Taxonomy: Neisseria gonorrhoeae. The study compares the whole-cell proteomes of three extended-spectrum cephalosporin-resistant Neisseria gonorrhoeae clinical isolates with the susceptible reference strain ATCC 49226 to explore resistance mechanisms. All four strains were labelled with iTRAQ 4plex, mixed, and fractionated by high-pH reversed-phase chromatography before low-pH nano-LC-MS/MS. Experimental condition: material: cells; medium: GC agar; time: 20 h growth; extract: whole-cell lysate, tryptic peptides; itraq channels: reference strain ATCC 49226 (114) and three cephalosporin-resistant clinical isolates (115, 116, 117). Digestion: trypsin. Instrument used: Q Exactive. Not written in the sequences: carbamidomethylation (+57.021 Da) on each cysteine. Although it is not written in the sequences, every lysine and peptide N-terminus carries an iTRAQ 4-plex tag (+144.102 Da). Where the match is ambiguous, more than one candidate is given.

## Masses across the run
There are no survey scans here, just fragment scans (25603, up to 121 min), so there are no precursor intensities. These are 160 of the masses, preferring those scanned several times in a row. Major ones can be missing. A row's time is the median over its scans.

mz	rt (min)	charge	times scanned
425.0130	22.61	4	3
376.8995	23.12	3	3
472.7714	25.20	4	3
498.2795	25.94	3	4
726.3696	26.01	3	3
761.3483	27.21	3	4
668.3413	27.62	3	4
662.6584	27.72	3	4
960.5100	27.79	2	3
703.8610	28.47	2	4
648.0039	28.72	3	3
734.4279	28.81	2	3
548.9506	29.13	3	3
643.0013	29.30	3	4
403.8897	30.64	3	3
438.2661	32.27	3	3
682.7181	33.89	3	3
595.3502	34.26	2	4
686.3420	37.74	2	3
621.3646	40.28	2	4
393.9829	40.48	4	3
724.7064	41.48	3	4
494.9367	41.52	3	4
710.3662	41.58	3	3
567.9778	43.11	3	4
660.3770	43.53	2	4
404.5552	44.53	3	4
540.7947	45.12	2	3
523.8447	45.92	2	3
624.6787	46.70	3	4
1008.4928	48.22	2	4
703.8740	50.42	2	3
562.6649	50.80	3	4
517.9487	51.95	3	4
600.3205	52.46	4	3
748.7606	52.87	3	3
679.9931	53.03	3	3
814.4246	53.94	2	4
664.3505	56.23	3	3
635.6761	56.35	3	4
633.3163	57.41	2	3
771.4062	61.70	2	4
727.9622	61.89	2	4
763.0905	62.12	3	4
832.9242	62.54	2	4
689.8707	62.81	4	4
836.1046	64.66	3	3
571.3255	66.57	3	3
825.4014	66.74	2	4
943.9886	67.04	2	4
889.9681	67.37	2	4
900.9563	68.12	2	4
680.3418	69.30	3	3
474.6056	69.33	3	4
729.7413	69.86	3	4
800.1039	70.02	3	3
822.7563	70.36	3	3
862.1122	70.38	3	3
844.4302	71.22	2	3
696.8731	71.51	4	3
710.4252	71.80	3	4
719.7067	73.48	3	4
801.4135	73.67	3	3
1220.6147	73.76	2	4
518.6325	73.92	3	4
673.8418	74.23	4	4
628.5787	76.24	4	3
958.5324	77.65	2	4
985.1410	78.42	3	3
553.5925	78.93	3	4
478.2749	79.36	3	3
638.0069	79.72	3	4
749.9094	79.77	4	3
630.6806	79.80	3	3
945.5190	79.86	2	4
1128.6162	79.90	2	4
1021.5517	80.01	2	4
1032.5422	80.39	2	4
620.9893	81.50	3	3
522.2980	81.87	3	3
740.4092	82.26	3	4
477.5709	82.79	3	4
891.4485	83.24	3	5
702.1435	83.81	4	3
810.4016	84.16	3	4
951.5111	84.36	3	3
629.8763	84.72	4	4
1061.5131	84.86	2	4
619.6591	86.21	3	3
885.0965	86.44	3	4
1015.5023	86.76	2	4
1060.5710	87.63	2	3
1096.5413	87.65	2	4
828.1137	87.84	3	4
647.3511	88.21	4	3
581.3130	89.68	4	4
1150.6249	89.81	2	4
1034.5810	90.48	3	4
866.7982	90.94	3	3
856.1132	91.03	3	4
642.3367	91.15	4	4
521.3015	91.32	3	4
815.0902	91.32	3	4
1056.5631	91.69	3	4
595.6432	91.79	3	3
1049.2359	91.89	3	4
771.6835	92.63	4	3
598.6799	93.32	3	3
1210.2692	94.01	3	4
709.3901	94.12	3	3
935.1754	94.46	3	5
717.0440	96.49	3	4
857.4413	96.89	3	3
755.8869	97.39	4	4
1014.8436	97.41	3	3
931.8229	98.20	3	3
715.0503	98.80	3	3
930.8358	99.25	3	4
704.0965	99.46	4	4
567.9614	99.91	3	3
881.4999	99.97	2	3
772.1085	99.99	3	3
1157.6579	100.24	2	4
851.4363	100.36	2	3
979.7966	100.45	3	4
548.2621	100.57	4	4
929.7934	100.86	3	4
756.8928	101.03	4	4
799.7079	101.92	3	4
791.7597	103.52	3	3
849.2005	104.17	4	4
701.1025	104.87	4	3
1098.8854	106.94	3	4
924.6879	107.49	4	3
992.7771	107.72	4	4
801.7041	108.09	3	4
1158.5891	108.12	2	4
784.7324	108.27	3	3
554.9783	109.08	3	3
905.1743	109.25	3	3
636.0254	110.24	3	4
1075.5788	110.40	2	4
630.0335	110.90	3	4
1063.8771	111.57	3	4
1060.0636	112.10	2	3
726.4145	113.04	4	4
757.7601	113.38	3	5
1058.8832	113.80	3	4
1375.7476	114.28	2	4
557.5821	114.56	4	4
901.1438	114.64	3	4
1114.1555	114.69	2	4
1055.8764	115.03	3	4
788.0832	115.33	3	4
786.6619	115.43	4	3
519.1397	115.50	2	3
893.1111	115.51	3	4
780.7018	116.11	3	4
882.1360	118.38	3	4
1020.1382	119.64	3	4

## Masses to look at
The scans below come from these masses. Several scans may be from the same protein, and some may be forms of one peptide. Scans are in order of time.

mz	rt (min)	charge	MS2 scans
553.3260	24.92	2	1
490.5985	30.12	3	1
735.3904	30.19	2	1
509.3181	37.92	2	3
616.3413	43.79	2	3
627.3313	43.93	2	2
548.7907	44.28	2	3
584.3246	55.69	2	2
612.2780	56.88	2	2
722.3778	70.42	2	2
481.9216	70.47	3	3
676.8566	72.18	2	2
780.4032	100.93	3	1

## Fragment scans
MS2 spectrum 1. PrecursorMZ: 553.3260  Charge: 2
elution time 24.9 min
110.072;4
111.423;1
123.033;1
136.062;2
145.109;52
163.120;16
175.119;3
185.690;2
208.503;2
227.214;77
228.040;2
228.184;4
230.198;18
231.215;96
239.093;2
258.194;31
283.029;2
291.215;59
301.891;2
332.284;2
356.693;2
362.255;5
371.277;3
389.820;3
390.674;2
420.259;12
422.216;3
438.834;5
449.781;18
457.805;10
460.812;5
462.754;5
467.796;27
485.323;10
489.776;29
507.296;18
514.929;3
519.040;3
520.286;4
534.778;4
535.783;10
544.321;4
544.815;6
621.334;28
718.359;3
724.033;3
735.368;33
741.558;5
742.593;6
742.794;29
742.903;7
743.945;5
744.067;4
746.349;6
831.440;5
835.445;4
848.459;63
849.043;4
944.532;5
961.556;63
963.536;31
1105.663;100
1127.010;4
Identified fragments:
m/z 291.215: y_1 +K
m/z 420.259: y_2 +E
m/z 507.296: y_3 +S
m/z 621.334: y_4 +N
m/z 735.368: y_5 +N
m/z 848.459: y_6 +I
m/z 258.194: b_1 +I
m/z 371.277: b_2 +I
m/z 485.323: b_3 +N
m/z 831.440: y_6-17
m/z 230.198: a_1
m/z 544.321: precursor-18^2
m/z 544.815: precursor-17^2
m/z 145.109: intact tag
Sequence: IINNSEK
Reliability: 99%
Protein: Ferredoxin (ESCNG_40012, A0AB74ERB6)

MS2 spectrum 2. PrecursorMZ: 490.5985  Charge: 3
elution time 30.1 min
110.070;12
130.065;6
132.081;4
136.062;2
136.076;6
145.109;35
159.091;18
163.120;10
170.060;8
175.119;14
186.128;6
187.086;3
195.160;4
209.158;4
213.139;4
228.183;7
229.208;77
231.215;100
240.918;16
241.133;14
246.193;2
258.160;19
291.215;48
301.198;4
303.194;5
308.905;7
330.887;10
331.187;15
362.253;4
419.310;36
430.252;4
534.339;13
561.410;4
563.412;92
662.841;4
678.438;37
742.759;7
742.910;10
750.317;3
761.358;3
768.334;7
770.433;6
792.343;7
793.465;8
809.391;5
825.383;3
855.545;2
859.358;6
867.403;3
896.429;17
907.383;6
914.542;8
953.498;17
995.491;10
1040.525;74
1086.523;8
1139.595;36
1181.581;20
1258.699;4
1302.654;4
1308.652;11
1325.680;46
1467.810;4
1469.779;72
Identified fragments:
m/z 291.215: y_1 +K
m/z 563.412: y_2 +K
m/z 678.438: y_3 +D
m/z 793.465: y_4 +D
m/z 953.498: y_5 +C
m/z 1040.525: y_6 +S
m/z 1139.595: y_7 +V
m/z 331.187: b_1 +W
m/z 430.252: b_2 +V
m/z 792.343: b_5 +SCD
m/z 907.383: b_6 +D
m/z 303.194: a_1
m/z 1469.779: precursor
m/z 159.091: imm. W
m/z 145.109: intact tag
Sequence: WVSCDDKK
Reliability: 99%
Protein: Peptide chain release factor 3 (prfC, Q5FA25)

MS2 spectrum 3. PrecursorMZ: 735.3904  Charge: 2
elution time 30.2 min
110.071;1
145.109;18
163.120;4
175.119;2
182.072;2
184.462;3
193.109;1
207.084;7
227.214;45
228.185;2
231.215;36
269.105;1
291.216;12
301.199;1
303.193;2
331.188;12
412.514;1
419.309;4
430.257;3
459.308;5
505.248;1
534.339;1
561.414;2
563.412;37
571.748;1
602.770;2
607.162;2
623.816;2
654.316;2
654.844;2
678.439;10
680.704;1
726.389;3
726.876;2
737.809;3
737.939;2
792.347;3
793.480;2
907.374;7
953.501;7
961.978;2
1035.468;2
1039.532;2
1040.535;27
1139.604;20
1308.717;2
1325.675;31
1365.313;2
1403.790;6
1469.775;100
Same neutral mass as scan 2, at another charge and at about the same time. Recurring here: that scan's b_5, b_6, y_1, y_2, y_3, y_5, y_6 and y_7.
Identified fragments:
m/z 291.216: y_1 +K
m/z 563.412: y_2 +K
m/z 678.439: y_3 +D
m/z 953.501: y_5 +CD
m/z 1040.535: y_6 +S
m/z 1139.604: y_7 +V
m/z 331.188: b_1 +W
m/z 430.257: b_2 +V
m/z 792.347: b_5 +SCD
m/z 907.374: b_6 +D
m/z 303.193: a_1
m/z 726.389: precursor-18^2
m/z 726.876: precursor-17^2
m/z 1469.775: precursor
m/z 145.109: intact tag
Sequence: WVSCDDKK
Reliability: 99%
Protein: Peptide chain release factor 3 (prfC, Q5FA25)

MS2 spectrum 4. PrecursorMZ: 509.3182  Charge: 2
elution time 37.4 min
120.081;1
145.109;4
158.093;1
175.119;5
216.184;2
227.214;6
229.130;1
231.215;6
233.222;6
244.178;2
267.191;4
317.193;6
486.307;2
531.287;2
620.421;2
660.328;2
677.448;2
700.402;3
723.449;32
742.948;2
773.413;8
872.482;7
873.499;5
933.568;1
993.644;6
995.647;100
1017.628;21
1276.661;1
Identified fragments: none
Sequence: no peptide assigned
Several fragments fit a peptide of similar m/z: VLEVDAAR [z=2] - y_1 175.119, y_3 317.193, b_3 486.307, y_5 531.287, y_6 660.328, b_5 700.402, y_7 773.413

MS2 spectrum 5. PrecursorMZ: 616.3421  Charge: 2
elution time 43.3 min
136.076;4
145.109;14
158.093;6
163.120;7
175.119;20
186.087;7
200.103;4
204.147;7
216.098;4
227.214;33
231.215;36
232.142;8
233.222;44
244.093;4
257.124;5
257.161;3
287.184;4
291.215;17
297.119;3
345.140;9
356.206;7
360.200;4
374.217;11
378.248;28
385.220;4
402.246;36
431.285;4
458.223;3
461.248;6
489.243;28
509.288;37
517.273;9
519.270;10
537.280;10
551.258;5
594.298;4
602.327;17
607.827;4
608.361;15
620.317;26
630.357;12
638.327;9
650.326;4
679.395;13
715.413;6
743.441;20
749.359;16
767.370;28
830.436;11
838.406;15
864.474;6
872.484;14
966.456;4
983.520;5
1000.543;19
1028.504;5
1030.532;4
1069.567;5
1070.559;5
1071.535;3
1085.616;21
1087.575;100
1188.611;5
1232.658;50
Identified fragments:
m/z 175.119: y_1 +R
m/z 402.246: y_3 +QV
m/z 517.273: y_4 +D
m/z 630.357: y_5 +L
m/z 743.441: y_6 +I
m/z 872.484: y_7 +E
m/z 1000.543: y_8 +Q
m/z 232.142: b_1 +S
m/z 360.200: b_2 +Q
m/z 489.243: b_3 +E
m/z 602.327: b_4 +I
m/z 715.413: b_5 +L
m/z 830.436: b_6 +D
m/z 158.093: y_1-17
m/z 257.161: y_2-17
m/z 385.220: y_3-17
m/z 983.520: y_8-17
m/z 204.147: a_1
m/z 461.248: a_3
m/z 607.827: precursor-17^2
m/z 145.109: intact tag
Sequence: SQEILDQVR
Reliability: 99%
Protein: Peptide chain release factor 3 (prfC, Q5FA25)

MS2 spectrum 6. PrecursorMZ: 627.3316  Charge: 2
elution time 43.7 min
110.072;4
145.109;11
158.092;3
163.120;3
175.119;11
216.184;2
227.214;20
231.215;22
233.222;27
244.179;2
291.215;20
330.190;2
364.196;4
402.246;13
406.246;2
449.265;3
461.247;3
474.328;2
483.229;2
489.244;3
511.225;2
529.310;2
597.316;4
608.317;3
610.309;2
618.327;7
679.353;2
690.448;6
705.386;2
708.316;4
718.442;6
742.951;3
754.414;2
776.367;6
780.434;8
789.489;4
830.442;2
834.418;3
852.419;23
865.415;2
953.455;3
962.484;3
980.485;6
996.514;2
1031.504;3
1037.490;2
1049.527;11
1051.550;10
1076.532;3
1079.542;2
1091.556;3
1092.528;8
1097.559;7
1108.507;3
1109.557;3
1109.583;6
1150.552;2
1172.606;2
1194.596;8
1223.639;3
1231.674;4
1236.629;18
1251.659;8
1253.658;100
Compared with scan 5, the neutral mass is about 21.98 Da heavier. The peaks in common include that scan's y_1 and y_3. Shifted by that mass: scan 5's b_3 to 511.225, b_6 to 852.419.
Identified fragments:
m/z 175.119: y_1 +R
m/z 402.246: y_3 +QV
m/z 511.225: b_3 +SQE[Cation:Na]
m/z 852.419: b_6 +ILD
m/z 980.485: b_7 +Q
m/z 1079.542: b_8 +V
m/z 158.092: y_1-17
m/z 483.229: a_3
m/z 1051.550: a_8
m/z 618.327: precursor-18^2
m/z 1253.658: precursor
m/z 145.109: intact tag
Sequence: SQEILDQVR + a sodium ion in place of a proton (+21.982 Da) (site open)
Reliability: 90%
Protein: Peptide chain release factor 3 (prfC, Q5FA25)

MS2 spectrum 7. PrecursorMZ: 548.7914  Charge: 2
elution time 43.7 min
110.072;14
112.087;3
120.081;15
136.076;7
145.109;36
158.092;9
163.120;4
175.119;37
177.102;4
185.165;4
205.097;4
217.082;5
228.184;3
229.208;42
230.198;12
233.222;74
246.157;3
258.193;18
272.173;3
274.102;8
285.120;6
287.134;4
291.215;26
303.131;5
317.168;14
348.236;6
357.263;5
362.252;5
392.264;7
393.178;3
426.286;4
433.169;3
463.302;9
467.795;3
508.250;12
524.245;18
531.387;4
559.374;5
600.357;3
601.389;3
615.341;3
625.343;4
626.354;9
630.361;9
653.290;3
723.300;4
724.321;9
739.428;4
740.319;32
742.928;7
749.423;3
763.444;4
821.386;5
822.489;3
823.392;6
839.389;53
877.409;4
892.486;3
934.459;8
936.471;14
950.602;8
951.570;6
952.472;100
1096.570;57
Identified fragments:
m/z 175.119: y_1 +R
m/z 653.290: y_5
m/z 740.319: y_6 +S
m/z 839.389: y_7 +V
m/z 258.193: b_1 +I
m/z 357.263: b_2 +V
m/z 158.092: y_1-17
m/z 287.134: y_2-17
m/z 723.300: y_6-17
m/z 821.386: y_7-18
m/z 426.286: b_3-18
m/z 230.198: a_1
m/z 1096.570: precursor
m/z 112.087: imm. R-17
m/z 136.076: imm. Y
m/z 145.109: intact tag
Sequence: IVSYDAER
Reliability: 95%
Protein: Ferredoxin (ESCNG_40012, A0AB74ERB6)

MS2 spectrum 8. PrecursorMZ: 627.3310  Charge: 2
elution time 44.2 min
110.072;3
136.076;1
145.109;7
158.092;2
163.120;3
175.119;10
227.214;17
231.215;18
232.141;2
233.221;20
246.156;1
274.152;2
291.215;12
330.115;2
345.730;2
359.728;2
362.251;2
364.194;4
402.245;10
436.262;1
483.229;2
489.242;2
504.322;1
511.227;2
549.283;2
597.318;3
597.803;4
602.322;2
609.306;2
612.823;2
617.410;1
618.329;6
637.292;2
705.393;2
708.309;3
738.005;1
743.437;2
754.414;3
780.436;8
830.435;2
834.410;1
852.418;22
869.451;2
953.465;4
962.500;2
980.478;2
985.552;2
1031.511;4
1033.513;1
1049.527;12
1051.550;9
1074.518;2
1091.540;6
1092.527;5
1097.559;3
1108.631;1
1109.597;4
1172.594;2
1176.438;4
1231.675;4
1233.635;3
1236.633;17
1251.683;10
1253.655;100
Same precursor as scan 6. Recurring here: scan 6's b_3, b_6, b_7, y_1 and y_3.
Identified fragments:
m/z 175.119: y_1 +R
m/z 402.245: y_3 +QV
m/z 743.437: y_6 +ILD
m/z 232.141: b_1 +S
m/z 511.227: b_3 +QE[Cation:Na]
m/z 852.418: b_6 +ILD
m/z 980.478: b_7 +Q
m/z 158.092: y_1-17
m/z 834.410: b_6-18
m/z 483.229: a_3
m/z 618.329: precursor-18^2
m/z 1253.655: precursor
m/z 145.109: intact tag
Sequence: SQEILDQVR plus a sodium ion in place of a proton (+21.982 Da), site not determined
Reliability: 90%
Protein: Peptide chain release factor 3 (prfC, Q5FA25)

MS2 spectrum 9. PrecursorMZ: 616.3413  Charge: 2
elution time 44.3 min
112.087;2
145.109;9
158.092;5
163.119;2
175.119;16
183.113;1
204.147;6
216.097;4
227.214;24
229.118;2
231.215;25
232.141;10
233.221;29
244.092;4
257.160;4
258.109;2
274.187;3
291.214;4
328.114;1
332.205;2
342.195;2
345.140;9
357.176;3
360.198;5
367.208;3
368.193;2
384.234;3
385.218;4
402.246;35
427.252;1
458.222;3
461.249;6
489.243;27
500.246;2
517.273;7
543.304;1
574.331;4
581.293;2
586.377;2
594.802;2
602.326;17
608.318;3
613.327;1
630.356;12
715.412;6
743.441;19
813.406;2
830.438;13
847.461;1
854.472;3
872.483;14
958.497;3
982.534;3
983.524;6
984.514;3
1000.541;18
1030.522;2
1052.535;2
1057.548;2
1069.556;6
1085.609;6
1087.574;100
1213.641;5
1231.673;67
The same precursor as scan 5. The peaks in common include that scan's b_6, y_1, y_3, y_4, y_5, y_6, y_7 and y_8.
Identified fragments:
m/z 175.119: y_1 +R
m/z 274.187: y_2 +V
m/z 402.246: y_3 +Q
m/z 517.273: y_4 +D
m/z 630.356: y_5 +L
m/z 743.441: y_6 +I
m/z 872.483: y_7 +E
m/z 1000.541: y_8 +Q
m/z 232.141: b_1 +S
m/z 360.198: b_2 +Q
m/z 489.243: b_3 +E
m/z 602.326: b_4 +I
m/z 715.412: b_5 +L
m/z 830.438: b_6 +D
m/z 958.497: b_7 +Q
m/z 158.092: y_1-17
m/z 257.160: y_2-17
m/z 384.234: y_3-18
m/z 385.218: y_3-17
m/z 500.246: y_4-17
m/z 613.327: y_5-17
m/z 854.472: y_7-18
m/z 982.534: y_8-18
m/z 983.524: y_8-17
m/z 813.406: b_6-17
m/z 204.147: a_1
m/z 332.205: a_2
m/z 461.249: a_3
m/z 574.331: a_4
m/z 1231.673: precursor
m/z 216.097: DQ-28 internal
m/z 229.118: LD internal
m/z 244.092: DQ internal
m/z 258.109: QE internal
m/z 357.176: LDQ internal
m/z 112.087: imm. R-17
m/z 145.109: intact tag
Sequence: SQEILDQVR
Reliability: 99%
Protein: Peptide chain release factor 3 (prfC, Q5FA25)

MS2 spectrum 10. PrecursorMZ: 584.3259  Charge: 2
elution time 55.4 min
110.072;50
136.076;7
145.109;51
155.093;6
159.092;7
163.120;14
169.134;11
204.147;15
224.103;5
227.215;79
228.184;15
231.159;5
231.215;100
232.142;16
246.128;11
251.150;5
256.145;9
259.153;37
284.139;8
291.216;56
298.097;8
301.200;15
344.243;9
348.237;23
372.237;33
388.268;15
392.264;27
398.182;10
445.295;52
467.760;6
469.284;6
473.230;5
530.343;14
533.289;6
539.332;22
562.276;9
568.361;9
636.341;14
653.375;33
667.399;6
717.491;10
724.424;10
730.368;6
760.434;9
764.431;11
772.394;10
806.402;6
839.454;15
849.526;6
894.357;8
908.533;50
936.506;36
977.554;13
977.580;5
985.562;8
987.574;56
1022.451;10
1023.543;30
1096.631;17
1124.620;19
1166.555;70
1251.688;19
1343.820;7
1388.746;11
Identified fragments:
m/z 291.216: y_1 +K
m/z 392.264: y_2 +T
m/z 539.332: y_3 +F
m/z 653.375: y_4 +N
m/z 839.454: y_5 +W
m/z 936.506: y_6 +P
m/z 232.142: b_1 +S
m/z 204.147: a_1
m/z 301.200: a_2
m/z 398.182: PWN internal
m/z 159.092: imm. W
m/z 145.109: intact tag
Sequence: SPWNFTK
Reliability: 99%
Protein: Ferredoxin (ESCNG_40012, A0AB74ERB6)
Likely interfering peptide: MNTAPAYVPLTKPSEVGK [z=4] - y_2 348.237, b_4 562.276, b_6 730.368, y_6 760.434, y_10 1343.820

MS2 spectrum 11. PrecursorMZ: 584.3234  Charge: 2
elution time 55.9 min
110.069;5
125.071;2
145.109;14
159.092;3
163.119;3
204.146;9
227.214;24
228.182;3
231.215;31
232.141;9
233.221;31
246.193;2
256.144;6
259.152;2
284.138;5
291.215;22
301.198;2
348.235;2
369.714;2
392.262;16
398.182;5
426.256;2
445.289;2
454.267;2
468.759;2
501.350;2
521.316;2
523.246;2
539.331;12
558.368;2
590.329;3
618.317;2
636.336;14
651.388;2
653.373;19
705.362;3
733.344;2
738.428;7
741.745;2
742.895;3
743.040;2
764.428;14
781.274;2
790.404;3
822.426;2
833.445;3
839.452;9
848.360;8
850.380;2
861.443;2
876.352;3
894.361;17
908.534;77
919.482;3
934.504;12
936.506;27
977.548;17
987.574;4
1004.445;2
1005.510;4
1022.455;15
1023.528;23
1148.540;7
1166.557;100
Same precursor as scan 10. Recurring here: scan 10's b_1, y_1, y_2, y_3, y_4, y_5 and y_6.
Identified fragments:
m/z 291.215: y_1 +K
m/z 392.262: y_2 +T
m/z 539.331: y_3 +F
m/z 653.373: y_4 +N
m/z 839.452: y_5 +W
m/z 936.506: y_6 +P
m/z 468.759: y_6^2
m/z 232.141: b_1 +S
m/z 521.316: y_3-18
m/z 822.426: y_5-17
m/z 919.482: y_6-17
m/z 204.146: a_1
m/z 301.198: a_2
m/z 398.182: PWN internal
m/z 159.092: imm. W
m/z 145.109: intact tag
Sequence: SPWNFTK
Reliability: 99%
Protein: Ferredoxin (ESCNG_40012, A0AB74ERB6)

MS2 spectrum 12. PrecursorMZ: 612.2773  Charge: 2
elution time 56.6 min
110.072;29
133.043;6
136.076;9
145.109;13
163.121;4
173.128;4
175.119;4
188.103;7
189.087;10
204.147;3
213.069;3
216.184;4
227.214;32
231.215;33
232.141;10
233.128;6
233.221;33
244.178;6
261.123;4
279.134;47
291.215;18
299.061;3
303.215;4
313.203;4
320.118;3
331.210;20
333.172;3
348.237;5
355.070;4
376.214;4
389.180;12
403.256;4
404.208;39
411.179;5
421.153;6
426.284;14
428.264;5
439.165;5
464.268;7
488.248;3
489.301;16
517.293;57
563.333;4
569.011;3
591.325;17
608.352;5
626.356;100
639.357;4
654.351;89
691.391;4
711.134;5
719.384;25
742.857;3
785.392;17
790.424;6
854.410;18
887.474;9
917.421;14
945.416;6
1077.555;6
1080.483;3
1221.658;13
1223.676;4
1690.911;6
Identified fragments:
m/z 279.134: y_2 +PY
m/z 439.165: y_3 +C
m/z 244.178: b_1 +V
m/z 404.208: b_2 +C
m/z 517.293: b_3 +L
m/z 654.351: b_4 +H
m/z 785.392: b_5 +M
m/z 945.416: b_6 +C
m/z 261.123: y_2-18
m/z 421.153: y_3-18
m/z 216.184: a_1
m/z 376.214: a_2
m/z 489.301: a_3
m/z 626.356: a_4
m/z 917.421: a_6
m/z 411.179: CLH internal
m/z 110.072: imm. H
m/z 133.043: imm. C(cam)
m/z 136.076: imm. Y
m/z 145.109: intact tag
Sequence: VCLHMCPY
Reliability: 98%
Protein: Ferredoxin (ESCNG_40012, A0AB74ERB6)

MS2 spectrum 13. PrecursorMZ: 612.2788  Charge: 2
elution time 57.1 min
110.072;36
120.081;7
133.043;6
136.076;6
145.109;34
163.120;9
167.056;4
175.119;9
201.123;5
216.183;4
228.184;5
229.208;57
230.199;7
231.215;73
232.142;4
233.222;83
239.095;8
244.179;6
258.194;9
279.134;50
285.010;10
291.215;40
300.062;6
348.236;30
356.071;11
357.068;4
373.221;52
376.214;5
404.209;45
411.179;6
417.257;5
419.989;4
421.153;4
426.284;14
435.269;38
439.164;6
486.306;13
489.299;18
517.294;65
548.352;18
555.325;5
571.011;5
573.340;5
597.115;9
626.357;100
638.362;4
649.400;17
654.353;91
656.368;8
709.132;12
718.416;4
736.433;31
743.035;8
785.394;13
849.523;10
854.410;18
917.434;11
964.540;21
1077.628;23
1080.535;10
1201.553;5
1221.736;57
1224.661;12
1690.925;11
Same precursor as scan 12. Shared peaks include scan 12's b_1, b_2, b_3, b_4, b_5, y_2 and y_3.
Identified fragments:
m/z 279.134: y_2 +PY
m/z 439.164: y_3 +C
m/z 244.179: b_1 +V
m/z 404.209: b_2 +C
m/z 517.294: b_3 +L
m/z 654.353: b_4 +H
m/z 785.394: b_5 +M
m/z 421.153: y_3-18
m/z 216.183: a_1
m/z 376.214: a_2
m/z 489.299: a_3
m/z 626.357: a_4
m/z 411.179: CLH internal
m/z 110.072: imm. H
m/z 133.043: imm. C(cam)
m/z 136.076: imm. Y
m/z 145.109: intact tag
Sequence: VCLHMCPY
Reliability: 98%
Protein: Ferredoxin (ESCNG_40012, A0AB74ERB6)

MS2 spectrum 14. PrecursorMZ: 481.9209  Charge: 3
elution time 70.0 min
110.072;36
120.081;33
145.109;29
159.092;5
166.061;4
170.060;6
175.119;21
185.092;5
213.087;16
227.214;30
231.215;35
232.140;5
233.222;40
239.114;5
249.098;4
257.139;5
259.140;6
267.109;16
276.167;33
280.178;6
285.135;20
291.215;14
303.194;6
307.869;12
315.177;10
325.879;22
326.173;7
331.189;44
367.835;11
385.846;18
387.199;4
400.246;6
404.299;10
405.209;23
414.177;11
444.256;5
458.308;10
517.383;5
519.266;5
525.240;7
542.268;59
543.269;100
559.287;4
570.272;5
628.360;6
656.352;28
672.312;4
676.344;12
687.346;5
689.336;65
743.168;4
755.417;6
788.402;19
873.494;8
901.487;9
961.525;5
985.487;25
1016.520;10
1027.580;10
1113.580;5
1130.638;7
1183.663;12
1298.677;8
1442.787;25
Identified fragments:
m/z 175.119: y_1 +R
m/z 276.167: y_2 +T
m/z 405.209: y_3 +E
m/z 542.268: y_4 +H
m/z 689.336: y_5 +F
m/z 788.402: y_6 +V
m/z 901.487: y_7 +I
m/z 1016.520: y_8 +D
m/z 331.189: b_1 +W
m/z 543.269: b_3 +PD
m/z 656.352: b_4 +I
m/z 755.417: b_5 +V
m/z 259.140: y_2-17
m/z 387.199: y_3-18
m/z 525.240: y_4-17
m/z 672.312: y_5-17
m/z 303.194: a_1
m/z 400.246: a_2
m/z 628.360: a_4
m/z 185.092: PD-28 internal
m/z 213.087: PD internal
m/z 239.114: HE-28 internal
m/z 249.098: HE-18 internal
m/z 257.139: FH-28 internal
m/z 267.109: HE internal
m/z 285.135: FH internal
m/z 326.173: PDI internal
m/z 414.177: FHE internal
m/z 110.072: imm. H
m/z 120.081: imm. F
m/z 159.092: imm. W
m/z 145.109: intact tag
Sequence: WPDIVFHETR
Reliability: 99%
Protein: Peptide chain release factor 3 (prfC, Q5FA25)

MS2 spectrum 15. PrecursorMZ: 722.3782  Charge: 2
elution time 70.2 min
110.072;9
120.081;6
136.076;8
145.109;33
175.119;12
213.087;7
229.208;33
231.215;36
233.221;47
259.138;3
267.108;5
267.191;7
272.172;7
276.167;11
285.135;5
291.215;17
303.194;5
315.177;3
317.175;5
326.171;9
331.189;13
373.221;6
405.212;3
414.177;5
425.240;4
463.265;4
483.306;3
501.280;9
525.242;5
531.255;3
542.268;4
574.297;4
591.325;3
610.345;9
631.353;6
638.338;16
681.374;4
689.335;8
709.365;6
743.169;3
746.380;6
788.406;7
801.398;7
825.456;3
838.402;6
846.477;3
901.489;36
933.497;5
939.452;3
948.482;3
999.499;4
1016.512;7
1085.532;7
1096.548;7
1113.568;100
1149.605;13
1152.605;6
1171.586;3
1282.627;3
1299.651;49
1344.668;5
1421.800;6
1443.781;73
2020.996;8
The same neutral mass as scan 14, at another charge and at about the same time. The peaks in common include that scan's y_1, y_2, y_3, y_4, y_5, y_6, y_7 and y_8.
Identified fragments:
m/z 175.119: y_1 +R
m/z 276.167: y_2 +T
m/z 405.212: y_3 +E
m/z 542.268: y_4 +H
m/z 689.335: y_5 +F
m/z 788.406: y_6 +V
m/z 901.489: y_7 +I
m/z 1016.512: y_8 +D
m/z 1113.568: y_9 +P
m/z 331.189: b_1 +W
m/z 259.138: y_2-17
m/z 525.242: y_4-17
m/z 1096.548: y_9-17
m/z 638.338: b_4-18
m/z 303.194: a_1
m/z 326.171: PDI internal
m/z 414.177: FHE internal
m/z 425.240: PDIV internal
m/z 709.365: PDIVFH internal
m/z 110.072: imm. H
m/z 120.081: imm. F
m/z 145.109: intact tag
Sequence: WPDIVFHETR
Reliability: 99%
Protein: Peptide chain release factor 3 (prfC, Q5FA25)

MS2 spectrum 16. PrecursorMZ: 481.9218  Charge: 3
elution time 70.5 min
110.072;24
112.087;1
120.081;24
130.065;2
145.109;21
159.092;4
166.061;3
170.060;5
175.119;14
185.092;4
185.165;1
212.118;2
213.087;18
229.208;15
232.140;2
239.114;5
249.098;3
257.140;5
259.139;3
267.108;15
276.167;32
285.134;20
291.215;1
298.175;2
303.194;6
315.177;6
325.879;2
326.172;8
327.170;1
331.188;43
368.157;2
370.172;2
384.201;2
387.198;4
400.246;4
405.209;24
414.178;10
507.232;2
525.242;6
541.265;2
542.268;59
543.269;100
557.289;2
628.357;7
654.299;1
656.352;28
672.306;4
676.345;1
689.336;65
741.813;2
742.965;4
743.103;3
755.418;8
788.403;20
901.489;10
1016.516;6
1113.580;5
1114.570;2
The same neutral mass as scan 15, in a different charge state and at about the same time. Recurring here: scan 15's y_1, y_2, y_3, y_4, y_5, y_6, y_7 and y_8.
Identified fragments:
m/z 175.119: y_1 +R
m/z 276.167: y_2 +T
m/z 405.209: y_3 +E
m/z 542.268: y_4 +H
m/z 689.336: y_5 +F
m/z 788.403: y_6 +V
m/z 901.489: y_7 +I
m/z 1016.516: y_8 +D
m/z 557.289: y_9^2 +P
m/z 331.188: b_1 +W
m/z 543.269: b_3 +PD
m/z 656.352: b_4 +I
m/z 755.418: b_5 +V
m/z 259.139: y_2-17
m/z 387.198: y_3-18
m/z 525.242: y_4-17
m/z 672.306: y_5-17
m/z 303.194: a_1
m/z 400.246: a_2
m/z 628.357: a_4
m/z 185.092: PD-28 internal
m/z 213.087: PD internal
m/z 239.114: HE-28 internal
m/z 249.098: HE-18 internal
m/z 257.140: FH-28 internal
m/z 267.108: HE internal
m/z 285.134: FH internal
m/z 326.172: PDI internal
m/z 368.157: HET internal
m/z 384.201: VFH internal
m/z 414.178: FHE internal
m/z 110.072: imm. H
m/z 112.087: imm. R-17
m/z 120.081: imm. F
m/z 159.092: imm. W
m/z 145.109: intact tag
Sequence: WPDIVFHETR
Reliability: 99%
Protein: Peptide chain release factor 3 (prfC, Q5FA25)

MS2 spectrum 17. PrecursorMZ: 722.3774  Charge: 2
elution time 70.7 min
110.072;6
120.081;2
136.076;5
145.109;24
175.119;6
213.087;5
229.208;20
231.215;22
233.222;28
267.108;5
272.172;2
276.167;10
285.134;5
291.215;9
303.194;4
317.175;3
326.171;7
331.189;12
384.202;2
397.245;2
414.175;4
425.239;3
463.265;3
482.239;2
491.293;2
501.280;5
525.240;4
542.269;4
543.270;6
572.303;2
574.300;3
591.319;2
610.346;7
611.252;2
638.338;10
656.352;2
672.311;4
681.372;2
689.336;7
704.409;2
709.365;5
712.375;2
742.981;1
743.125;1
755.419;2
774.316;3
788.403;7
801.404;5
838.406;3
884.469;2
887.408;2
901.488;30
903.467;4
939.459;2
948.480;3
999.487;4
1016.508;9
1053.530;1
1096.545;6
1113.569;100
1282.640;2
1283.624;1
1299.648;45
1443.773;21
Same neutral mass as scan 14, in a different charge state. Recurring here: that scan's b_5, y_1, y_2, y_4, y_5, y_6, y_7 and y_8.
Identified fragments:
m/z 175.119: y_1 +R
m/z 276.167: y_2 +T
m/z 542.269: y_4 +HE
m/z 689.336: y_5 +F
m/z 788.403: y_6 +V
m/z 901.488: y_7 +I
m/z 1016.508: y_8 +D
m/z 1113.569: y_9 +P
m/z 331.189: b_1 +W
m/z 543.270: b_3 +PD
m/z 656.352: b_4 +I
m/z 755.419: b_5 +V
m/z 525.240: y_4-17
m/z 672.311: y_5-17
m/z 999.487: y_8-17
m/z 1096.545: y_9-17
m/z 638.338: b_4-18
m/z 303.194: a_1
m/z 213.087: PD internal
m/z 267.108: HE internal
m/z 285.134: FH internal
m/z 326.171: PDI internal
m/z 384.202: VFH internal
m/z 414.175: FHE internal
m/z 425.239: PDIV internal
m/z 709.365: PDIVFH internal
m/z 110.072: imm. H
m/z 120.081: imm. F
m/z 145.109: intact tag
Sequence: WPDIVFHETR
Reliability: 99%
Protein: Peptide chain release factor 3 (prfC, Q5FA25)

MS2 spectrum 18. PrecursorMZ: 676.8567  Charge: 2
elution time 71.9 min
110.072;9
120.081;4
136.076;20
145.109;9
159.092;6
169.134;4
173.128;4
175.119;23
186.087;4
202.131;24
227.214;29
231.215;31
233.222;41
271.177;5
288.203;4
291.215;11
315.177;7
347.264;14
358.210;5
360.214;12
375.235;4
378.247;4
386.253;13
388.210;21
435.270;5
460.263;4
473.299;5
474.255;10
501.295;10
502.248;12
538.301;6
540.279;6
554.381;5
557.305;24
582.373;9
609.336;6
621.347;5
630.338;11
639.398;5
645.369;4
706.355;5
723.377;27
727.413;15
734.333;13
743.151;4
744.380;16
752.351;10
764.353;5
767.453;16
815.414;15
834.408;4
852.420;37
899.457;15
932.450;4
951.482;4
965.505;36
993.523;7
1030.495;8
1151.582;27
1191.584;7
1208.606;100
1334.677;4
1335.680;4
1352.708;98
Identified fragments:
m/z 175.119: y_1 +R
m/z 288.203: y_2 +L
m/z 375.235: y_3 +S
m/z 538.301: y_4 +Y
m/z 609.336: y_5 +A
m/z 723.377: y_6 +N
m/z 852.420: y_7 +E
m/z 965.505: y_8 +L
m/z 1151.582: y_9 +W
m/z 202.131: b_1 +G
m/z 388.210: b_2 +W
m/z 501.295: b_3 +L
m/z 630.338: b_4 +E
m/z 744.380: b_5 +N
m/z 815.414: b_6 +A
m/z 271.177: y_2-17
m/z 358.210: y_3-17
m/z 706.355: y_6-17
m/z 834.408: y_7-18
m/z 474.255: y_8-18^2
m/z 360.214: a_2
m/z 473.299: a_3
m/z 1352.708: precursor
m/z 136.076: imm. Y
m/z 159.092: imm. W
m/z 145.109: intact tag
Sequence: GWLENAYSLR
Reliability: 99%
Protein: Ferredoxin (ESCNG_40012, A0AB74ERB6)

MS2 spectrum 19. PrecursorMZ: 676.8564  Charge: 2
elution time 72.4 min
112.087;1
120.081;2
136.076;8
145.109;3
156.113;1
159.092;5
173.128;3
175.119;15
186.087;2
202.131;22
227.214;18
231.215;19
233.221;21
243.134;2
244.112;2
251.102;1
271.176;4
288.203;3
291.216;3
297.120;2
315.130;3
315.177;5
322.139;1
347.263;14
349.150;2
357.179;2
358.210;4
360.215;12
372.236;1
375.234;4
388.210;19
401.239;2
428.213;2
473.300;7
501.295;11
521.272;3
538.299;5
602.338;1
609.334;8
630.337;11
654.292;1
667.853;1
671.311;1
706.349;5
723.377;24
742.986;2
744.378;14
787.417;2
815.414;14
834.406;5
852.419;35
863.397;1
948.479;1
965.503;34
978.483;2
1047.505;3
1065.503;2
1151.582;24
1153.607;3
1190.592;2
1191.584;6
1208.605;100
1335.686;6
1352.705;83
The same precursor as scan 18. Recurring here: scan 18's y_2, y_3, y_4, y_5, y_6, y_7, y_8 and y_9.
Identified fragments:
m/z 175.119: y_1 +R
m/z 288.203: y_2 +L
m/z 375.234: y_3 +S
m/z 538.299: y_4 +Y
m/z 609.334: y_5 +A
m/z 723.377: y_6 +N
m/z 852.419: y_7 +E
m/z 965.503: y_8 +L
m/z 1151.582: y_9 +W
m/z 202.131: b_1 +G
m/z 388.210: b_2 +W
m/z 501.295: b_3 +L
m/z 630.337: b_4 +E
m/z 744.378: b_5 +N
m/z 815.414: b_6 +A
m/z 978.483: b_7 +Y
m/z 1065.503: b_8 +S
m/z 271.176: y_2-17
m/z 358.210: y_3-17
m/z 521.272: y_4-17
m/z 706.349: y_6-17
m/z 834.406: y_7-18
m/z 948.479: y_8-17
m/z 1047.505: b_8-18
m/z 360.215: a_2
m/z 473.300: a_3
m/z 602.338: a_4
m/z 787.417: a_6
m/z 667.853: precursor-18^2
m/z 1352.705: precursor
m/z 186.087: NA internal
m/z 243.134: LE internal
m/z 251.102: YS internal
m/z 297.120: ENA-18 internal
m/z 315.130: ENA internal
m/z 322.139: AYS internal
m/z 349.150: NAY internal
m/z 428.213: LENA internal
m/z 112.087: imm. R-17
m/z 136.076: imm. Y
m/z 159.092: imm. W
m/z 145.109: intact tag
Sequence: GWLENAYSLR
Reliability: 99%
Protein: Ferredoxin (ESCNG_40012, A0AB74ERB6)

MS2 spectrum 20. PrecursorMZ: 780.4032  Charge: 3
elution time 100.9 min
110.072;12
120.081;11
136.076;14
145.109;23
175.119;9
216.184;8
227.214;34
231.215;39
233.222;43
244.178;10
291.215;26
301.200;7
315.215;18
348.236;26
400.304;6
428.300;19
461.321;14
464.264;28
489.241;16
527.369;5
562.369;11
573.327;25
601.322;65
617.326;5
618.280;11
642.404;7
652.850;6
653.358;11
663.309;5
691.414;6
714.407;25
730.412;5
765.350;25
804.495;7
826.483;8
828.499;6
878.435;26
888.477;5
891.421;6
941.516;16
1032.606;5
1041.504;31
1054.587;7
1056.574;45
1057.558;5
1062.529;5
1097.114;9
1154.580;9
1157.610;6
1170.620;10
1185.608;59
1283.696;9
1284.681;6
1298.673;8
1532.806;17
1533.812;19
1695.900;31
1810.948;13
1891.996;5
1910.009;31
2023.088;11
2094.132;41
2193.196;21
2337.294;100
Identified fragments:
m/z 175.119: y_1 +R
m/z 489.241: y_5
m/z 618.280: y_6 +E
m/z 765.350: y_7 +F
m/z 878.435: y_8 +L
m/z 1041.504: y_9 +Y
m/z 1154.580: y_10 +I
m/z 301.200: b_2 +GV
m/z 464.264: b_3 +Y
m/z 601.322: b_4 +H
m/z 714.407: b_5 +I
m/z 941.516: b_7 +LN
m/z 1056.574: b_8 +D
m/z 1185.608: b_9 +E
m/z 1298.673: b_10 +I
m/z 573.327: a_4
m/z 1157.610: a_9
m/z 110.072: imm. H
m/z 120.081: imm. F
m/z 136.076: imm. Y
m/z 145.109: intact tag
Sequence: GVYHILNDEIYLFEAGGER
Reliability: 90%
Protein: Peptide chain release factor 3 (prfC, Q5FA25)

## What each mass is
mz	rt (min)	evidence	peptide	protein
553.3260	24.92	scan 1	IINNSEK	Ferredoxin (A0AB74ERB6)
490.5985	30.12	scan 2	WVSCDDKK	prfC
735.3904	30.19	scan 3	WVSCDDKK	prfC
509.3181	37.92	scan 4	unknown	-
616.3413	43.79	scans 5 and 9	SQEILDQVR	prfC
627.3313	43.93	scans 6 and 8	SQEILDQVR plus a sodium ion in place of a proton (+21.982 Da), site not determined	prfC
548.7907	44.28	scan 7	IVSYDAER	Ferredoxin (A0AB74ERB6)
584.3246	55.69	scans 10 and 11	SPWNFTK	Ferredoxin (A0AB74ERB6)
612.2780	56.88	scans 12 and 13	VCLHMCPY	Ferredoxin (A0AB74ERB6)
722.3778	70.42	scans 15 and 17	WPDIVFHETR	prfC
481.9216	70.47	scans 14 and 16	WPDIVFHETR	prfC
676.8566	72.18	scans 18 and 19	GWLENAYSLR	Ferredoxin (A0AB74ERB6)
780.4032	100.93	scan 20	GVYHILNDEIYLFEAGGER	prfC

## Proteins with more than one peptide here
- Scans 1, 7, 10, 11, 12, 13, 18 and 19: 5 peptides of Ferredoxin (ESCNG_40012, A0AB74ERB6). These scans cover residues 214-220, 287-294, 308-315 and 452-468 of its 548 residues.
- Scans 2, 3, 5, 6, 8, 9, 14, 15, 16, 17 and 20: 4 peptides of Peptide chain release factor 3 (prfC, Q5FA25). These scans cover residues 2-10, 180-198, 471-478 and 516-525 of its 531 residues.